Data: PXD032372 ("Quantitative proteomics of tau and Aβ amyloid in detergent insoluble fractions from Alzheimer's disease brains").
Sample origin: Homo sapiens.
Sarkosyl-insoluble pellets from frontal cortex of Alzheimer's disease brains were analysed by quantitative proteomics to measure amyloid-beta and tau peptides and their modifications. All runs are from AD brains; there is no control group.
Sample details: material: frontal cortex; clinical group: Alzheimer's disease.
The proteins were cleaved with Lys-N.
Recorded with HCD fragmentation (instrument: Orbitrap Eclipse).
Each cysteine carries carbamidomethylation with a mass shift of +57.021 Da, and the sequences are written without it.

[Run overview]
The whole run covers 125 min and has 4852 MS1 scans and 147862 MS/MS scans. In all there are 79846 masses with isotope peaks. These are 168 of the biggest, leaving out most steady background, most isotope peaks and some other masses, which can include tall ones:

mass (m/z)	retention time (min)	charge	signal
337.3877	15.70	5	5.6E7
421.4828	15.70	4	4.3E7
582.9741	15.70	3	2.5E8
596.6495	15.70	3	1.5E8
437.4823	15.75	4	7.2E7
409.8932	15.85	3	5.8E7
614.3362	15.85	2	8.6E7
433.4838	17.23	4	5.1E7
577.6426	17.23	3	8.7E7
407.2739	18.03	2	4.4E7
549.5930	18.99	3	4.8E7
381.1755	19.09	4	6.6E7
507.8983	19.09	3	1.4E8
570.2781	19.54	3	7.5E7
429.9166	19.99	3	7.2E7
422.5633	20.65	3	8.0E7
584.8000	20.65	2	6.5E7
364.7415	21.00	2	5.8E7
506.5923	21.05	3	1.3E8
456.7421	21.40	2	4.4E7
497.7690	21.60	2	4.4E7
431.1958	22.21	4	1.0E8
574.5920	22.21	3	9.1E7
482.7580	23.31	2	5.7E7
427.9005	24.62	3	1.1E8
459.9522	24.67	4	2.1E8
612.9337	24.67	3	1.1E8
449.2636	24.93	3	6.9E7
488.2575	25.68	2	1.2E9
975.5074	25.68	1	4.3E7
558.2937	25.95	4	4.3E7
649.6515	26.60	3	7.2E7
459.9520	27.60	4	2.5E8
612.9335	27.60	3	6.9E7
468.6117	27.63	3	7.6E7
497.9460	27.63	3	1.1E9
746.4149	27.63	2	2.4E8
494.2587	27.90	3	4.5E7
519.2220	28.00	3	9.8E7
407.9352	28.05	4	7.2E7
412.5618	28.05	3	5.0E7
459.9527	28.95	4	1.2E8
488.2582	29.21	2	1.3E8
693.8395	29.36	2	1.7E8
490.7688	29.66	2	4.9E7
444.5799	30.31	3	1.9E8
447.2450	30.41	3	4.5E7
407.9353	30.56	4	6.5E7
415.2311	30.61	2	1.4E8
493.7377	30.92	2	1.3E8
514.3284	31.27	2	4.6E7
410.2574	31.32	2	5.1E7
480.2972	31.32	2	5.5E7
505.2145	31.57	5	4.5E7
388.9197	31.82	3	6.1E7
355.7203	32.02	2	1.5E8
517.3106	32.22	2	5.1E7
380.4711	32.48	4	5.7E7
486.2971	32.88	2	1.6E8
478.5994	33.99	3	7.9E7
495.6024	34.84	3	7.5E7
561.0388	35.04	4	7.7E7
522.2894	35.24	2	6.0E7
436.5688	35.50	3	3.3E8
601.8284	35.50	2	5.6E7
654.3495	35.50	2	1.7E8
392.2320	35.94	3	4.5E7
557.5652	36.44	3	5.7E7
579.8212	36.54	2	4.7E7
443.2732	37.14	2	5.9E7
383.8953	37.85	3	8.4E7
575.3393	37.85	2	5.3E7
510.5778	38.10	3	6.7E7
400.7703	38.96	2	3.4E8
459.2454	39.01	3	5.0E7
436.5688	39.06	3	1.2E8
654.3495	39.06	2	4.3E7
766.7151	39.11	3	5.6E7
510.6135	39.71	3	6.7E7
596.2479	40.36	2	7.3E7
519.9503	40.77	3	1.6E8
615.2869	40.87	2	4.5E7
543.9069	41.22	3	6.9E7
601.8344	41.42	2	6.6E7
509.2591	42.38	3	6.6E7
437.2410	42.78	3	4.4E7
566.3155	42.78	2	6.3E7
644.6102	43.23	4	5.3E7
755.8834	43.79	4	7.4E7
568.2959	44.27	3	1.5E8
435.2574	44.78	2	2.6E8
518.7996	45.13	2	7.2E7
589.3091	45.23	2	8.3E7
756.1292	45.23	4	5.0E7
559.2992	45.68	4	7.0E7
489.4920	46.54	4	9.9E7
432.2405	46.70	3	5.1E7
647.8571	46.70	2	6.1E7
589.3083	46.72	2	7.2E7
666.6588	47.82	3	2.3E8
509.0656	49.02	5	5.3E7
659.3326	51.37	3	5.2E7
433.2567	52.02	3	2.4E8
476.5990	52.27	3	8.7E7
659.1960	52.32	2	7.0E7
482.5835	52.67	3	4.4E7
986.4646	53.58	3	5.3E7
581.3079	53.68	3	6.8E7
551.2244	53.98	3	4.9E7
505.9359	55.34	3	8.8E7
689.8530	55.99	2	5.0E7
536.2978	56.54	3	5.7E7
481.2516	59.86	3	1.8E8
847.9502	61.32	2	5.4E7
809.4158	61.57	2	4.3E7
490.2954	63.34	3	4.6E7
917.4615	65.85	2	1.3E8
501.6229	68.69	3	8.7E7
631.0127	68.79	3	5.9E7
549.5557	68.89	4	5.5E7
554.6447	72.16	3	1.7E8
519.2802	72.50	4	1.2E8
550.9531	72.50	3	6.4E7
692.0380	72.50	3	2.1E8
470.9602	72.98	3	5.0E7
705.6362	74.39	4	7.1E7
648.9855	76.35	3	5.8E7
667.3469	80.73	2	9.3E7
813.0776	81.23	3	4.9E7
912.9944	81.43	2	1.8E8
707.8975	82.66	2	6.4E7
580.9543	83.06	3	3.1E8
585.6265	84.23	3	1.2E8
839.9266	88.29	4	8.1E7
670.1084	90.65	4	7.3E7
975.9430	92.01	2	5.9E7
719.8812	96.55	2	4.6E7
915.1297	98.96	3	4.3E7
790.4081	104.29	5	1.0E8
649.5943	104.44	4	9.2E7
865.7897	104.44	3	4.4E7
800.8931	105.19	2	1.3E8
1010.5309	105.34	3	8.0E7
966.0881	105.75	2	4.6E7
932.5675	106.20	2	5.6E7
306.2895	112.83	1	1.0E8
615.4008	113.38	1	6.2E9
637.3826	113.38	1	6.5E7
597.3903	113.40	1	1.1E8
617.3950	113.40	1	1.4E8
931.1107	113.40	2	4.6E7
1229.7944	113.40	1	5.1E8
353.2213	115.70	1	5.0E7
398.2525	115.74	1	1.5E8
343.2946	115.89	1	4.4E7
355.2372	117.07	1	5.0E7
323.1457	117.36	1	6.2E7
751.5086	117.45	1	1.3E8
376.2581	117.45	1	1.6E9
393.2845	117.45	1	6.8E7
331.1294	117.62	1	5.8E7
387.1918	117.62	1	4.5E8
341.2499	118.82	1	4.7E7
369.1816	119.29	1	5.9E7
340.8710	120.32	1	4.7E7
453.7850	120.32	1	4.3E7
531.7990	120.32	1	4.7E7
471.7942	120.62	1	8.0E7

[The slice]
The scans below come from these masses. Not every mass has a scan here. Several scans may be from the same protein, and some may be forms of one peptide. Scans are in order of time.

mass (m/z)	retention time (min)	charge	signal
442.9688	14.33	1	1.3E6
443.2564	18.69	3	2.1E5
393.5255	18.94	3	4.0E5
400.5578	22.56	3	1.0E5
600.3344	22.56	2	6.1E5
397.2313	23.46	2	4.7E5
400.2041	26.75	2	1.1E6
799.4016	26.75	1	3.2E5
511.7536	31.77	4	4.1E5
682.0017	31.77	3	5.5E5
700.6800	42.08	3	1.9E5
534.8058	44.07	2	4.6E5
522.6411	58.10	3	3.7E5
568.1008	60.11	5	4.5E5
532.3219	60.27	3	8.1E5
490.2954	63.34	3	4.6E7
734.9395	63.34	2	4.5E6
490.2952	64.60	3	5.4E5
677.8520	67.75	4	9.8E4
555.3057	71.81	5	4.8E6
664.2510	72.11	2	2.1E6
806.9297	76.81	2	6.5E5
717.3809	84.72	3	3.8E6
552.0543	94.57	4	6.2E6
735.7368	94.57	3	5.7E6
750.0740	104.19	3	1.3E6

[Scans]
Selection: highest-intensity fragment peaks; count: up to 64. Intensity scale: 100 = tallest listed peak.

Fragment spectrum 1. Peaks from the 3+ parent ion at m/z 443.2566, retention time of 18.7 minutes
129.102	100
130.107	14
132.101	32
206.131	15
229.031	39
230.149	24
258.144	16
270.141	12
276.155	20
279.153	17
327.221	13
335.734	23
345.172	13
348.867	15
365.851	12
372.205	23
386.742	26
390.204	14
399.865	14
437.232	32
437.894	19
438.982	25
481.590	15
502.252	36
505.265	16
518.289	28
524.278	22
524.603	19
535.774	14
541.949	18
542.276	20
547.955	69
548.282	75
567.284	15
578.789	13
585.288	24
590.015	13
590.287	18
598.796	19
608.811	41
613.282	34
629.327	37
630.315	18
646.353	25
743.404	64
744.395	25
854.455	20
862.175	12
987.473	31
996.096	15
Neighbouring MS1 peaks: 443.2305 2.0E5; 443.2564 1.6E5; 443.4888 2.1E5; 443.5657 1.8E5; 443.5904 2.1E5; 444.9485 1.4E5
Identified fragments: {"b2^2": 129.102, "y2-H2O": 258.144, "y2": 276.155, "y6^2": 372.205, "y4": 502.252, "b9-NH3^2": 518.289, "y5-NH3": 613.282, "y5": 630.315, "y6": 743.404}
Top candidate: KKTQVLQPEEK (prob. 90%)
Protein: Mitochondrial inner membrane m-AAA protease component AFG3L2 (AFG3L2, Q9Y4W6)

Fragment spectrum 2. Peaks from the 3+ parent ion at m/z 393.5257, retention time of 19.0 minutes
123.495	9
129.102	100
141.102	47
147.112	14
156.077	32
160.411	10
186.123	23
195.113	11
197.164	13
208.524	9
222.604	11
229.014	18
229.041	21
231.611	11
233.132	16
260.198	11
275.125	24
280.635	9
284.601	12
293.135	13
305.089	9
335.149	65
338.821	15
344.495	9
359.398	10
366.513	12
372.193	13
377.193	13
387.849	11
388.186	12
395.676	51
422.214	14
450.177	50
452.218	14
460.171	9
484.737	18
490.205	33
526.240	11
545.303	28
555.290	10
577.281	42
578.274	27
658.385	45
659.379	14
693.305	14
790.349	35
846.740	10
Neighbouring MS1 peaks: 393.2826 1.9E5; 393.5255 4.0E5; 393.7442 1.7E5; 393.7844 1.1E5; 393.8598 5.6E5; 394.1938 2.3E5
Identified fragments: {"b3^2": 195.113, "y4-H2O^2": 280.635, "y2": 335.149, "b3-NH3": 372.193, "prec-NH3^3": 387.849, "prec-NH3^3 isotope": 388.186, "y6^2": 395.676, "y3": 450.177, "y7^2": 452.218, "y4": 578.274, "y5": 693.305, "y6": 790.349}
Top candidate: KM(+15.99)LPDKDCR (prob. 99%)
Protein: Cofilin-1 (CFL1, P23528)

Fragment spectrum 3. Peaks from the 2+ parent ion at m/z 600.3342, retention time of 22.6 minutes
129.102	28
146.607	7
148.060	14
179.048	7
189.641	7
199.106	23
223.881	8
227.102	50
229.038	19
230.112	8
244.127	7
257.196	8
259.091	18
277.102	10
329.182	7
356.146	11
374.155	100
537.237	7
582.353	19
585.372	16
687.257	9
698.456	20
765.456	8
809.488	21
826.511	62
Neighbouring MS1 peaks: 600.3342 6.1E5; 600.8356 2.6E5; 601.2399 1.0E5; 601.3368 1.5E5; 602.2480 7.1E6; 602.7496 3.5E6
Identified fragments: {"y1": 148.060, "int PE-CO": 199.106, "int PE": 227.102, "int TQ": 230.112, "b2": 257.196, "y2-H2O": 259.091, "y2": 277.102, "int TQV": 329.182, "y3-H2O": 356.146, "y3": 374.155, "b5": 585.372, "b6": 698.456, "b7-NH3": 809.488, "b7": 826.511}
Top candidate: KKTQVLQPEE (prob. 99%)
Protein: Mitochondrial inner membrane m-AAA protease component AFG3L2 (AFG3L2, Q9Y4W6)

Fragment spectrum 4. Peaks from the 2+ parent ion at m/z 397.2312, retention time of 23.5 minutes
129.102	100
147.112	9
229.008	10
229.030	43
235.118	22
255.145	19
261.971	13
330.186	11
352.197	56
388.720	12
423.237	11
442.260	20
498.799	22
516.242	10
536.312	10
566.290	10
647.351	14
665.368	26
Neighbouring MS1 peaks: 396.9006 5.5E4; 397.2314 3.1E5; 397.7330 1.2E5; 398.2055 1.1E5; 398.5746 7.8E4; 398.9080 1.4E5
Identified fragments: {"int PH": 235.118, "y2": 255.145, "y3": 352.197, "prec-NH3^2": 388.720, "y4": 423.237, "b4": 442.260, "y5": 536.312, "y6-H2O": 647.351, "y6": 665.368}
Top candidate: KELAPHV (prob. 99%)
Protein: Spartin (SPART, Q8N0X7)

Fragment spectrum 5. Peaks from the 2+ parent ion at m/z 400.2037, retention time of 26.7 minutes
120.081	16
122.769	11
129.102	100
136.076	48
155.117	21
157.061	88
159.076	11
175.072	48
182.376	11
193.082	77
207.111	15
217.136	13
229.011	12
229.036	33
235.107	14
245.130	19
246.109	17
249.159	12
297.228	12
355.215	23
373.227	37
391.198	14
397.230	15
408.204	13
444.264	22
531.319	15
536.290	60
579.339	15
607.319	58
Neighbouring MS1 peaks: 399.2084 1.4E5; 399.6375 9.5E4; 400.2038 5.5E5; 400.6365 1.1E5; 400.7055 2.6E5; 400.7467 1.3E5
Identified fragments: {"Imm-Y": 136.076, "int AS": 159.076, "y2-H2O": 175.072, "y2": 193.082, "int YA-CO": 207.111, "int MI-CO": 217.136, "int YA": 235.107, "int MI": 245.130, "y3-H2O": 246.109, "b3-H2O": 355.215, "b3": 373.227, "prec-H2O^2": 391.198, "b4": 536.290, "b5": 607.319}
Top candidate: KMIYASS (prob. 90%)
Protein: Cofilin-1 (CFL1, P23528) (or a close relative)

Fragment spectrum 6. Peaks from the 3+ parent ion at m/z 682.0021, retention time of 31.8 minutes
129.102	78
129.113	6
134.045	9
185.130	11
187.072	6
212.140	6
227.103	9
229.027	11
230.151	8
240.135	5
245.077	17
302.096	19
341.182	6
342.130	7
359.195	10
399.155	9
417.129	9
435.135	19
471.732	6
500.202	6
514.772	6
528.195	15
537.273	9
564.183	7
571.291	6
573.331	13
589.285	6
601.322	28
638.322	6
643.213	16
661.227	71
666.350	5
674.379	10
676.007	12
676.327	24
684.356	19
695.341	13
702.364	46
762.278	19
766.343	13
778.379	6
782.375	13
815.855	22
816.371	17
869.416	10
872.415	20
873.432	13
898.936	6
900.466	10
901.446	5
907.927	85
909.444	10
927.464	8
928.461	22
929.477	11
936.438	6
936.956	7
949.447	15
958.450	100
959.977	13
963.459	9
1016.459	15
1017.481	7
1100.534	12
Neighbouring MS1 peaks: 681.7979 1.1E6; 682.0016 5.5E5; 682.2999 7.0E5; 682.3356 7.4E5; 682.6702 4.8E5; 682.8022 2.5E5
Identified fragments: {"Imm-R": 129.113, "b2-H2O": 212.140, "b2": 230.151, "b9^2": 514.772, "y5": 537.273, "y6": 638.322, "prec-H2O^3": 676.007, "prec-NH3^3": 676.327, "y7": 695.341, "y14^2": 766.343, "y8": 782.375, "y15^2": 815.855, "y9": 869.416, "y16^2": 872.415, "y17-H2O^2": 898.936, "y17^2": 907.927, "y18-H2O^2": 949.447, "y18^2": 958.450, "y10": 1016.459}
Top candidate: KTALVERDDFSSGTSSRST (prob. 99%)
Protein: Glycerol-3-phosphate dehydrogenase, mitochondrial (GPD2, P43304)
Apparently also in the isolation window: KETEITPEDGED (2+, m/z 681.80): y1 134.045, b3 359.195, y4 435.135, y5 564.183, b5 601.322, y7 762.278, b8 928.461

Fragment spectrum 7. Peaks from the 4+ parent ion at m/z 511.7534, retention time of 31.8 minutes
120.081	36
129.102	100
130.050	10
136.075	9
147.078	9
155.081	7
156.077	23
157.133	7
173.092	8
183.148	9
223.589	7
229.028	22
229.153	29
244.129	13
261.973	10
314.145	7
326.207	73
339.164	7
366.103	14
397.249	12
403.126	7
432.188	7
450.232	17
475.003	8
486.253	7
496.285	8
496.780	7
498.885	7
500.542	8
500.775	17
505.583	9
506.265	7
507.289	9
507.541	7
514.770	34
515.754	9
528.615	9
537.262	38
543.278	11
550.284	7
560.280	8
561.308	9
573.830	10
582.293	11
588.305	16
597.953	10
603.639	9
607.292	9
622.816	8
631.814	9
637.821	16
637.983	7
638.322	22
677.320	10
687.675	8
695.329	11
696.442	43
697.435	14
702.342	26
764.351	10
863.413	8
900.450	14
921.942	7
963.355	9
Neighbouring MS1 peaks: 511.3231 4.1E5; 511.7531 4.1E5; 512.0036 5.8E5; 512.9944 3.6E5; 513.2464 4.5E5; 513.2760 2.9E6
Same neutral mass as scan 6, at another charge and at about the same time. Recurring here: scan 6's b9^2, y5 and y7.
Identified fragments: {"Imm-F": 120.081, "y7-H2O^2": 339.164, "b4-NH3": 397.249, "y4": 450.232, "b9-NH3^2": 506.265, "b9^2": 514.770, "y5": 537.262, "b10^2": 588.305, "b11-H2O^2": 622.816, "b11^2": 631.814, "y7-H2O": 677.320, "y7": 695.329, "y8-H2O": 764.351, "y16-H2O^2": 863.413}
Top candidate: KTALVERDDFSSGTSSRST (prob. 90%)
Protein: Glycerol-3-phosphate dehydrogenase, mitochondrial (GPD2, P43304)

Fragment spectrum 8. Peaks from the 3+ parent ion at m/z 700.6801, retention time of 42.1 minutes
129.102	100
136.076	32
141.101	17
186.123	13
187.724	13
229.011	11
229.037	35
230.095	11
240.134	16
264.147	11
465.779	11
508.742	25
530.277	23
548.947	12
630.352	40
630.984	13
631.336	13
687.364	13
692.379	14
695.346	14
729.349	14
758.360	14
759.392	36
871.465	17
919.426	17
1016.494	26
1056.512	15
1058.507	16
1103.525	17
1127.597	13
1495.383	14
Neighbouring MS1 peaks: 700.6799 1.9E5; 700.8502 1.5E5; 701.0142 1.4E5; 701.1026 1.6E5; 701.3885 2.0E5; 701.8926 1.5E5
Identified fragments: {"Imm-Y": 136.076, "b3-H2O^2": 141.101, "b2": 186.123, "b7": 758.360, "b8": 871.465, "b10": 1056.512}
Top candidate: KGLNTDELGQKEEAKNYY (prob. 60%); else something else (prob. 40%)
Protein: Spartin (SPART, Q8N0X7), if the peptide is right

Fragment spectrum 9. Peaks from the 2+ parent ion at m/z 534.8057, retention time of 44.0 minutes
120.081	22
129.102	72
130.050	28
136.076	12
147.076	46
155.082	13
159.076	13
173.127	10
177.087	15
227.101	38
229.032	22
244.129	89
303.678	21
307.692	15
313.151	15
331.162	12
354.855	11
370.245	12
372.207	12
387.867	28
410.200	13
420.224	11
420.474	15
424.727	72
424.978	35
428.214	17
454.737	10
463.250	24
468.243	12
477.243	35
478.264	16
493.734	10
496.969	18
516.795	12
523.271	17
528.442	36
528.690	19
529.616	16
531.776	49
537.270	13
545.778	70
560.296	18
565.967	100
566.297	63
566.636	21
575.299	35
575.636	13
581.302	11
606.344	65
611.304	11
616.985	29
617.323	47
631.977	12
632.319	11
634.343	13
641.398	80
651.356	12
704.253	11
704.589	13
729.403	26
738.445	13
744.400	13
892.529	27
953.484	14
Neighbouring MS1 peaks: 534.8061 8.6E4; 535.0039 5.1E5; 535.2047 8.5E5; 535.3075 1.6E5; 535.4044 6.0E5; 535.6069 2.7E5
Identified fragments: {"y2-H2O": 159.076, "y2": 177.087, "y4-H2O": 313.151, "y4": 331.162, "b4": 370.245, "y5-H2O": 410.200, "y5": 428.214, "b7": 641.398, "b8": 738.445, "b10": 892.529}
Top candidate: KGAILTGPPGTG (prob. 90%)
Protein: Mitochondrial inner membrane m-AAA protease component AFG3L2 (AFG3L2, Q9Y4W6)

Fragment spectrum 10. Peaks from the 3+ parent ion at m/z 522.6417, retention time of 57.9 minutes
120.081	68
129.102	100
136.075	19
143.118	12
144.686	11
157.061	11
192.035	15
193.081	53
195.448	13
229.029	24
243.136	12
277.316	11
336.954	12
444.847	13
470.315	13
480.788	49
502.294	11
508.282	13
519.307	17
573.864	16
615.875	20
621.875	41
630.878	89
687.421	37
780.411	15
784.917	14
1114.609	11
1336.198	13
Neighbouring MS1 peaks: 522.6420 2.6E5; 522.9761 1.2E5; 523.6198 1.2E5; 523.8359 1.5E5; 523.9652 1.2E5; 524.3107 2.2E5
Identified fragments: {"b2-H2O^2": 120.081, "y2": 193.081, "b12-H2O^2": 621.875, "b12^2": 630.878, "b13^2": 687.421}
Top candidate: KQGIGHLLRGISISS (prob. 60%); else something else (prob. 40%)
Protein: Spartin (SPART, Q8N0X7), if the peptide is right

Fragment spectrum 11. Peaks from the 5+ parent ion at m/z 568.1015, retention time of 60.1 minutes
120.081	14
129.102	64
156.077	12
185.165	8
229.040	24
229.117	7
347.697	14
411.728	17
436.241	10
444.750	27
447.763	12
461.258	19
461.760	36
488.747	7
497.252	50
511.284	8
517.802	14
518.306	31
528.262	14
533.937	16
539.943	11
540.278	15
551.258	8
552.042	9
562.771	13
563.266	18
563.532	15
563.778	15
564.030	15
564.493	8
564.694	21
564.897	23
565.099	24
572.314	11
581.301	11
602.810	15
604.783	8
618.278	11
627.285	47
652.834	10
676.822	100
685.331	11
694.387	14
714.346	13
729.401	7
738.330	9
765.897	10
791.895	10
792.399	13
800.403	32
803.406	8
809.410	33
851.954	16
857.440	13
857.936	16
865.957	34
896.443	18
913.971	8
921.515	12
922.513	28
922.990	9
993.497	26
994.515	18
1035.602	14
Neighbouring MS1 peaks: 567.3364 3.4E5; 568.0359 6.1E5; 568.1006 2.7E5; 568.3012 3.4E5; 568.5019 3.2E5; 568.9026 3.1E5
Identified fragments: {"y1-H2O": 129.102, "y5^2": 347.697, "y11^3": 436.241, "y8-NH3^2": 488.747, "y8^2": 497.252, "b14^3": 539.943, "b14^3 isotope": 540.278, "prec-H2O^5": 564.493, "prec-NH3^5": 564.694, "prec-NH3^5 isotope": 564.897, "prec-NH3^5 2nd isotope": 565.099, "y4": 581.301, "y5": 694.387, "b13^2": 765.897, "y6-NH3": 792.399, "b14-H2O^2": 800.403, "y6": 809.410, "b15-NH3^2": 857.440, "b15-NH3^2 isotope": 857.936, "b15^2": 865.957, "y7": 896.443, "b16-NH3^2": 913.971, "y8": 993.497}
Top candidate: KSRSEQLTDRSEISLLPSDIDRYK (prob. 90%)
Protein: Glycerol-3-phosphate dehydrogenase, mitochondrial (GPD2, P43304)

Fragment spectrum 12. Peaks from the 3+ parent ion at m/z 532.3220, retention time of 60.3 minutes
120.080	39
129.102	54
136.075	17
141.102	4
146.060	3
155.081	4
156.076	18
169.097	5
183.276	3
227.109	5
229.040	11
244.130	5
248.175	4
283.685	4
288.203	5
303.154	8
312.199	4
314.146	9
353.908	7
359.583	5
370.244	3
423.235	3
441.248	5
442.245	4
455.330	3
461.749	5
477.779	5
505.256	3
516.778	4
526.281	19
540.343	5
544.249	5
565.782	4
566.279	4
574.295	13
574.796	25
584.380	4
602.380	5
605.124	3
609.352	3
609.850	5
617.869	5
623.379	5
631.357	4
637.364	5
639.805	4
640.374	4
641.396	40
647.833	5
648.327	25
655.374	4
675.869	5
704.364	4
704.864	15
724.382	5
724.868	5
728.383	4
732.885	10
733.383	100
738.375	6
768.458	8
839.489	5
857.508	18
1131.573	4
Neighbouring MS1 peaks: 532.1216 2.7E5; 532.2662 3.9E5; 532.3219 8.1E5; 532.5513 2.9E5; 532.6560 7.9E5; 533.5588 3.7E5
Compared with scan 9, this peptide measures about 526.35 Da heavier. The peaks in common include scan 9's b4 and b7. Shifted by that mass: that scan's y4 to 857.508 (y9 here).
Identified fragments: {"b3-H2O^2": 120.080, "b2-NH3": 169.097, "b6-H2O^2": 283.685, "b7-H2O^2": 312.199, "b4": 370.244, "y10^2": 477.779, "b6": 584.380, "y6": 602.380, "b7-H2O": 623.379, "b14-H2O^2": 631.357, "b14^2": 640.374, "b7": 641.396, "y9-H2O": 839.489, "y9": 857.508}
Top candidate: KGAILTGPPGTGKTLLA (prob. 90%)
Protein: Mitochondrial inner membrane m-AAA protease component AFG3L2 (AFG3L2, Q9Y4W6)

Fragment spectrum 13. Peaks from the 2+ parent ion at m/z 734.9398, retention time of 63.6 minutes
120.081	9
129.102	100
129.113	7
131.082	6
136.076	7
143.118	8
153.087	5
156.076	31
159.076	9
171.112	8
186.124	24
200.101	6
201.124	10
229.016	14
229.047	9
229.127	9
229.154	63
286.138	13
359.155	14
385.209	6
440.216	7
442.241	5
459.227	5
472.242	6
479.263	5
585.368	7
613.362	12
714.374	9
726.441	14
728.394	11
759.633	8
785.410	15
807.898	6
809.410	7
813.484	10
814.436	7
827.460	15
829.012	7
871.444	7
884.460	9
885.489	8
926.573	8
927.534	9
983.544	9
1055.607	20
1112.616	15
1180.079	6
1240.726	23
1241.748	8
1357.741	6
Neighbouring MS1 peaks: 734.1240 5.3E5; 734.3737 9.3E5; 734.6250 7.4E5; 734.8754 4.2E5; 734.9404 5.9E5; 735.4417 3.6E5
Identified fragments: {"y2": 229.154, "a7": 585.368, "b7": 613.362, "b8": 726.441, "b9": 813.484, "b10": 926.573, "b11": 1055.607, "b12": 1112.616, "b13": 1240.726}
Top candidate: KLGGSAVISLEGKPL (prob. 99%)
Protein: Cofilin-1 (CFL1, P23528)

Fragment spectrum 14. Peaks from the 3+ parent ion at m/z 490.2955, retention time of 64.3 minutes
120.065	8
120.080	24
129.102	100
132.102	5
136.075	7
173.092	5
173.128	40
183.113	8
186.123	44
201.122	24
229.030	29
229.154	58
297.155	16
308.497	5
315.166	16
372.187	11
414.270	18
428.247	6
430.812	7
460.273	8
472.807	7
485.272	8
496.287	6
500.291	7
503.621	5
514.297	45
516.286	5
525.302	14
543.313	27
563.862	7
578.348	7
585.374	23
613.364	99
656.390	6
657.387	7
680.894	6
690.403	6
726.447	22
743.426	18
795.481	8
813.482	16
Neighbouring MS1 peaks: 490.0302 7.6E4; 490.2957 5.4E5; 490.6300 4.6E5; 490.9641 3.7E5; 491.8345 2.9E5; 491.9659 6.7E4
The same neutral mass as scan 13, in a different charge state. Shared peaks include that scan's b7, b8, b9 and y2.
Identified fragments: {"y1": 132.102, "int IS-CO": 173.128, "int IS-H2O": 183.113, "int GK": 186.123, "int IS": 201.122, "y2": 229.154, "int EGK-H2O": 297.155, "int EGK": 315.166, "y4": 414.270, "int LEGK": 428.247, "b6-H2O": 496.287, "b6": 514.297, "y5-H2O": 525.302, "y5": 543.313, "a7": 585.374, "b7": 613.364, "y6": 656.390, "b8": 726.447, "y7": 743.426, "b9": 813.482}
Top candidate: KLGGSAVISLEGKPL (prob. 99%)
Protein: Cofilin-1 (CFL1, P23528)

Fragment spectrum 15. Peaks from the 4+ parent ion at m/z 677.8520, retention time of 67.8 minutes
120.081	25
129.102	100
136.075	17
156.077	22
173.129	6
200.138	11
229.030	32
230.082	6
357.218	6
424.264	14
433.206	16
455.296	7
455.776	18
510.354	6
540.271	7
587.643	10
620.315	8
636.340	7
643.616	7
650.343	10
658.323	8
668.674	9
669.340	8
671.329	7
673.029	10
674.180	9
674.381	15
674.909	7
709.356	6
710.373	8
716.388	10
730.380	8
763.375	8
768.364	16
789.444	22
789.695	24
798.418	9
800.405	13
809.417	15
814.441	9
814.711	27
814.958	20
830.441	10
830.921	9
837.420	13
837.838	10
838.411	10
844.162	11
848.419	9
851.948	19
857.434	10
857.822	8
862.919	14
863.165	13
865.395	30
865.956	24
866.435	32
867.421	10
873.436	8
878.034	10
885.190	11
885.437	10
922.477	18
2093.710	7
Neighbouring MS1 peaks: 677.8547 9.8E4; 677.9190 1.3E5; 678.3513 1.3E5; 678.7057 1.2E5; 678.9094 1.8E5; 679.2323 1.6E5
Relative to scan 11, the neutral mass is about 128.09 Da lighter. The peaks in common include that scan's b15^2. Shifted by that mass, divided by the ion's charge: that scan's y7 to 768.364 (y6 here), y8 to 865.395 (y7 here), y8^2 to 433.206 (y7^2 here).
Identified fragments: {"Imm-Y": 136.075, "y7^2": 433.206, "b12^2": 709.356, "y6": 768.364, "b14-H2O^2": 800.405, "b14^2": 809.417, "b15-NH3^2": 857.434, "y7": 865.395, "b15^2": 865.956}
Top candidate: KSRSEQLTDRSEISLLPSDIDRY (prob. 60%); else something else (prob. 40%)
Protein: Glycerol-3-phosphate dehydrogenase, mitochondrial (GPD2, P43304), if the peptide is right

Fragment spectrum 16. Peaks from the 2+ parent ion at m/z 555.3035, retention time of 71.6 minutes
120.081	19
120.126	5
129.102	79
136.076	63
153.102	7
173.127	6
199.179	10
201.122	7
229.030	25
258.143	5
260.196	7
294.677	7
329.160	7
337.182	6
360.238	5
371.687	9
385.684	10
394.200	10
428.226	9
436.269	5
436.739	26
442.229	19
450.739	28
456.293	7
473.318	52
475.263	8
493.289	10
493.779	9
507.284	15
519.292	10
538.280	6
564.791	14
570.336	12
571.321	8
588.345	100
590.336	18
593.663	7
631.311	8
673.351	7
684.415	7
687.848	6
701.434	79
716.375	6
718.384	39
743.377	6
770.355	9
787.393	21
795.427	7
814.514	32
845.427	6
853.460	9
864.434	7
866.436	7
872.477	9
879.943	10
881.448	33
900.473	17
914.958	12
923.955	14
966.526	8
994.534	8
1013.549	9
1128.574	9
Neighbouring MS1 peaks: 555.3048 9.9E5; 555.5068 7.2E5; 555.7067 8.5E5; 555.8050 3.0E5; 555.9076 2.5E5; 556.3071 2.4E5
Identified fragments: {"Imm-Y": 136.076, "b5": 519.292, "b6": 590.336, "b7": 718.384, "a8": 853.460, "b8-NH3": 864.434, "b8": 881.448, "b9": 994.534}
Top candidate: KGLGYAQYLP (prob. 99%)
Protein: Mitochondrial inner membrane m-AAA protease component AFG3L2 (AFG3L2, Q9Y4W6)
Apparently also in the isolation window: KERVCNLIDSGTKEGASILLDGRKI (5+, m/z 555.30): b2 258.143, y2 260.196, y4 473.318, y5 588.345, y7 814.514, b7 900.473, b8 1013.549, b9 1128.574

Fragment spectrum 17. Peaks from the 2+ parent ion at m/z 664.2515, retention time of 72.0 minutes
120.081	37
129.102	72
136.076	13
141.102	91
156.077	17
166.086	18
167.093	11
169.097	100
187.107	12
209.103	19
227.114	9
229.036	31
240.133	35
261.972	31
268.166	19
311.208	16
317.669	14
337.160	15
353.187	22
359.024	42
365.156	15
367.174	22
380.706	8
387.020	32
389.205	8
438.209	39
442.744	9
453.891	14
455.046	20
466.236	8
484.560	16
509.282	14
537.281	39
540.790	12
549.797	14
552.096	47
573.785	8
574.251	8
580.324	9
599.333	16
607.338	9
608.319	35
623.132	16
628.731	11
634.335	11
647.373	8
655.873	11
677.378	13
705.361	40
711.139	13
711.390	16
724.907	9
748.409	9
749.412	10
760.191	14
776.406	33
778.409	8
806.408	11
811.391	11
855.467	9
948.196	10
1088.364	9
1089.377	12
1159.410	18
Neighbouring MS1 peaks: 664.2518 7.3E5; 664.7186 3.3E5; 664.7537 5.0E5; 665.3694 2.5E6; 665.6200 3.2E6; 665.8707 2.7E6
Identified fragments: no ion series assigned
Top candidate: not identified

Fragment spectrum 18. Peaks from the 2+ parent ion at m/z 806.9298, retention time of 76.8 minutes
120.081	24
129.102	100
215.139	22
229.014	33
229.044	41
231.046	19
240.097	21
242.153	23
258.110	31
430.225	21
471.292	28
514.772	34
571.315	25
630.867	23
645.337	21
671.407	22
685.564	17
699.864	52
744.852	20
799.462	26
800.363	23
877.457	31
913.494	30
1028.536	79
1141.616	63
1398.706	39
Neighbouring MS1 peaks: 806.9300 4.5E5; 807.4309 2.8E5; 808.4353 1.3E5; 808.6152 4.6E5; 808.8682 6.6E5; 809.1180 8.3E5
Identified fragments: {"y2": 215.139, "int QE-H2O": 240.097, "int QE": 258.110, "b5": 471.292, "b10^2": 514.772, "b11^2": 571.315, "b7": 671.407, "b13^2": 699.864, "b8": 799.462, "b10": 1028.536, "b11": 1141.616}
Top candidate: KGLATSLQNDLQEVP (prob. 99%)
Protein: Spartin (SPART, Q8N0X7)

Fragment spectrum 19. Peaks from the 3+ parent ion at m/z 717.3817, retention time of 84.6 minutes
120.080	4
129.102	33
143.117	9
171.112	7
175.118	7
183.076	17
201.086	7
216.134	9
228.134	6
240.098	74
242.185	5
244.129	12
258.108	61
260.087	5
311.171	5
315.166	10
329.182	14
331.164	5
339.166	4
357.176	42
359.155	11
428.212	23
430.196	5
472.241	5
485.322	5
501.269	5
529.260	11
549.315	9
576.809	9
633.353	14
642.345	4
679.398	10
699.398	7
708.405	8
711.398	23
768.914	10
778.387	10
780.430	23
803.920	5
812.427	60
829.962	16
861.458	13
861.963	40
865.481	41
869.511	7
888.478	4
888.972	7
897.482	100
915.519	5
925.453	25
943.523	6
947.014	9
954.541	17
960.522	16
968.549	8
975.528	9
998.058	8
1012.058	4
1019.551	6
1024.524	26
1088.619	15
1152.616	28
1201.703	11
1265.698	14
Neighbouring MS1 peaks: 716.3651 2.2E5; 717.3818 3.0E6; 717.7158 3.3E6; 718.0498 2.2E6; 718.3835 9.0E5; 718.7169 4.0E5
Identified fragments: {"Imm-F": 120.080, "int VA-CO": 143.117, "int VA": 171.112, "y1": 175.118, "b2-H2O": 183.076, "b2": 201.086, "int GVA": 228.134, "b3-H2O": 240.098, "int IK": 242.185, "int SGV": 244.129, "b3": 258.108, "int SDG": 260.087, "int SGVA": 315.166, "a4": 329.182, "b4-H2O": 339.166, "b4": 357.176, "int VSDG": 359.155, "b5": 428.212, "y4-CH4SO": 485.322, "y4": 549.315, "y9^2": 576.809, "y10^2": 633.353, "y12-CH4SO^2": 679.398, "y12^2": 711.398, "y13^2": 768.914, "y6": 778.387, "y14-CH4SO^2": 780.430, "y14-NH3^2": 803.920, "y14^2": 812.427, "y15-CH4SO^2": 829.962, "y7-CH4SO": 861.458, "y15^2": 861.963, "y16-CH4SO^2": 865.481, "y16-H2O^2": 888.478, "y16-NH3^2": 888.972, "y16^2": 897.482, "y7": 925.453, "y18-CH4SO^2": 943.523, "y17^2": 947.014, "y8-CH4SO": 960.522, "y18^2": 975.528, "y8": 1024.524, "y9-CH4SO": 1088.619, "y9": 1152.616, "y10-CH4SO": 1201.703, "y10": 1265.698}
Top candidate: (+42.01)-ASGVAVSDGVIKVFNDM(+15.99)KVR (prob. 99%)
Protein: Cofilin-1 (CFL1, P23528)

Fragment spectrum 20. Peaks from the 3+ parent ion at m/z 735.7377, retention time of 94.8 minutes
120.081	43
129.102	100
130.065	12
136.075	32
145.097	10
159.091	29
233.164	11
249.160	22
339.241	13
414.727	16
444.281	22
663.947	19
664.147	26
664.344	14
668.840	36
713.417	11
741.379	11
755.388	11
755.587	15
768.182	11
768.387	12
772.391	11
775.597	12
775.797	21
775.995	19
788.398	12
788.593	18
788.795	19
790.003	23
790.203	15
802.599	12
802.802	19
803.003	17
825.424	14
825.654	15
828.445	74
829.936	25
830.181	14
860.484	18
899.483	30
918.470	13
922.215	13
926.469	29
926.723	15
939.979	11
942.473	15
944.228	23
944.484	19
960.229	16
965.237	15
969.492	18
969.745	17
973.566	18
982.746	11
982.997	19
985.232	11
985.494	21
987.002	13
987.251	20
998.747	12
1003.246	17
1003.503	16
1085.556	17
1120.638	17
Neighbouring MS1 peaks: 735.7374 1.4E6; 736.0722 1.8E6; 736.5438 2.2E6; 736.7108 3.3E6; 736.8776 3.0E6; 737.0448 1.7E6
Identified fragments: {"Imm-F": 120.081, "b2^2": 129.102, "Imm-W": 159.091, "y5-H2O^2": 249.160, "int PLK": 339.241, "y8^2": 414.727, "y4": 444.281, "b6": 713.417, "y8": 828.445, "b7": 860.484, "y9": 899.483, "b8": 973.566, "y10": 1085.556, "b9": 1120.638}
Top candidate: KKEDLVFIFWAPESAPLKS (prob. 90%)
Protein: Cofilin-1 (CFL1, P23528) (or a close relative)

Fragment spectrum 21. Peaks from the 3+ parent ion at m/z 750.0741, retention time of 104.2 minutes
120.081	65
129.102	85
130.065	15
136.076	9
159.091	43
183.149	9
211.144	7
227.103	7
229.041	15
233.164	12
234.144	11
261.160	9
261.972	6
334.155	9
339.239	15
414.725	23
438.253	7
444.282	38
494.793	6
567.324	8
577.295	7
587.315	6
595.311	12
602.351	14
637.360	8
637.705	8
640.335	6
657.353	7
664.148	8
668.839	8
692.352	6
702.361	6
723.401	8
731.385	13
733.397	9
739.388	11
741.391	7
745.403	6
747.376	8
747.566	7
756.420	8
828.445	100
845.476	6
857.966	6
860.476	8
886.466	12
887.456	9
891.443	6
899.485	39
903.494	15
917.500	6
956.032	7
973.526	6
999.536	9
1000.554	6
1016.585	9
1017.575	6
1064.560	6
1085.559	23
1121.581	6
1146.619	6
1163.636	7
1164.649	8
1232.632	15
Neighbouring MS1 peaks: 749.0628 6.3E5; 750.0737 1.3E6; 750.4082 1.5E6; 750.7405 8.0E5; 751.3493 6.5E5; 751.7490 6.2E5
Compared with scan 20, this peptide measures about 43.01 Da heavier. Recurring here: that scan's y4, y8, y8^2, y9 and y10. Shifted by that mass: scan 20's b6 to 756.420, b7 to 903.494, b8 to 1016.585, b9 to 1163.636.
Identified fragments: {"Imm-F": 120.081, "Imm-W": 159.091, "int PL-CO": 183.149, "int PL": 211.144, "int PE": 227.103, "int FI-CO": 233.164, "y2": 234.144, "int FI": 261.160, "int FW": 334.155, "int PLK": 339.239, "y8^2": 414.725, "y4": 444.282, "int PESAPL": 595.311, "y6": 602.351, "b5-NH3": 640.335, "b5": 657.353, "b11-NH3^2": 702.361, "y7": 731.385, "b6-NH3": 739.388, "b6": 756.420, "y8": 828.445, "b7-NH3": 886.466, "y9": 899.485, "b7": 903.494, "b8-NH3": 999.536, "b8": 1016.585, "y10": 1085.559, "b9-NH3": 1146.619, "b9": 1163.636, "b9 isotope": 1164.649, "y11": 1232.632}
Top candidate: KK(+43.01)EDLVFIFWAPESAPLKS (prob. 80%); else something else (prob. 20%)
Protein: Cofilin-1 (CFL1, P23528) (or a close relative), if the peptide is right

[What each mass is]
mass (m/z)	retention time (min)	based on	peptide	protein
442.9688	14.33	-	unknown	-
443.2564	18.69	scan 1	KKTQVLQPEEK	AFG3L2
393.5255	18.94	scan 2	KM(+15.99)LPDKDCR	CFL1
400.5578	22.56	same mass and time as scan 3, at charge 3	KKTQVLQPEE	AFG3L2
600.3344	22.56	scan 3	KKTQVLQPEE	AFG3L2
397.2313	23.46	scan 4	KELAPHV	SPART
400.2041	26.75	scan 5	KMIYASS	CFL1 (or a close relative)
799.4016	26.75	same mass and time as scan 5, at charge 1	KMIYASS	CFL1 (or a close relative)
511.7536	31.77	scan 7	KTALVERDDFSSGTSSRST	GPD2
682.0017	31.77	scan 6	KTALVERDDFSSGTSSRST	GPD2
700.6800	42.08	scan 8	KGLNTDELGQKEEAKNYY (uncertain)	SPART, if the peptide is right
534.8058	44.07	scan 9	KGAILTGPPGTG	AFG3L2
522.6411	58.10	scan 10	KQGIGHLLRGISISS (uncertain)	SPART, if the peptide is right
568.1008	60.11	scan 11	KSRSEQLTDRSEISLLPSDIDRYK	GPD2
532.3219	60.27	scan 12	KGAILTGPPGTGKTLLA	AFG3L2
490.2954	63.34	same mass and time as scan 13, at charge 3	KLGGSAVISLEGKPL	CFL1
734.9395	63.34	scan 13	KLGGSAVISLEGKPL	CFL1
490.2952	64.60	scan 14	KLGGSAVISLEGKPL	CFL1
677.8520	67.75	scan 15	KSRSEQLTDRSEISLLPSDIDRY (uncertain)	GPD2, if the peptide is right
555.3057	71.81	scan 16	KGLGYAQYLP	AFG3L2
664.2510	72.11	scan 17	unknown	-
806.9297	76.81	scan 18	KGLATSLQNDLQEVP	SPART
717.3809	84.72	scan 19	(+42.01)-ASGVAVSDGVIKVFNDM(+15.99)KVR	CFL1
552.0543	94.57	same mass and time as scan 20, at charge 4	KKEDLVFIFWAPESAPLKS	CFL1 (or a close relative)
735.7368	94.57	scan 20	KKEDLVFIFWAPESAPLKS	CFL1 (or a close relative)
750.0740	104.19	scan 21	KK(+43.01)EDLVFIFWAPESAPLKS (uncertain)	CFL1 (or a close relative), if the peptide is right

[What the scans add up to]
- Scans 1, 3, 9, 12 and 16: 5 peptides of Mitochondrial inner membrane m-AAA protease component AFG3L2 (AFG3L2, Q9Y4W6). These scans cover residues 342-358, 558-568 and 601-610 of its 797 residues.
- Scans 2, 5, 13, 14, 19 and 20: 5 peptides of Cofilin-1 (CFL1, P23528). These scans cover residues 2-21, 73-81, 95-120 and 152-166 of its 166 residues. 2 of the peptides could also come from a close relative. Scan 21 may belong here too.
- Scans 4 and 18: 2 peptides of Spartin (SPART, Q8N0X7). These scans cover residues 97-111 and 507-513 of its 666 residues. Scans 8 and 10 may belong here too.
- Scans 6, 7 and 11: 2 peptides of Glycerol-3-phosphate dehydrogenase, mitochondrial (GPD2, P43304). These scans cover residues 94-112 and 606-629 of its 727 residues. Scan 15 may belong here too.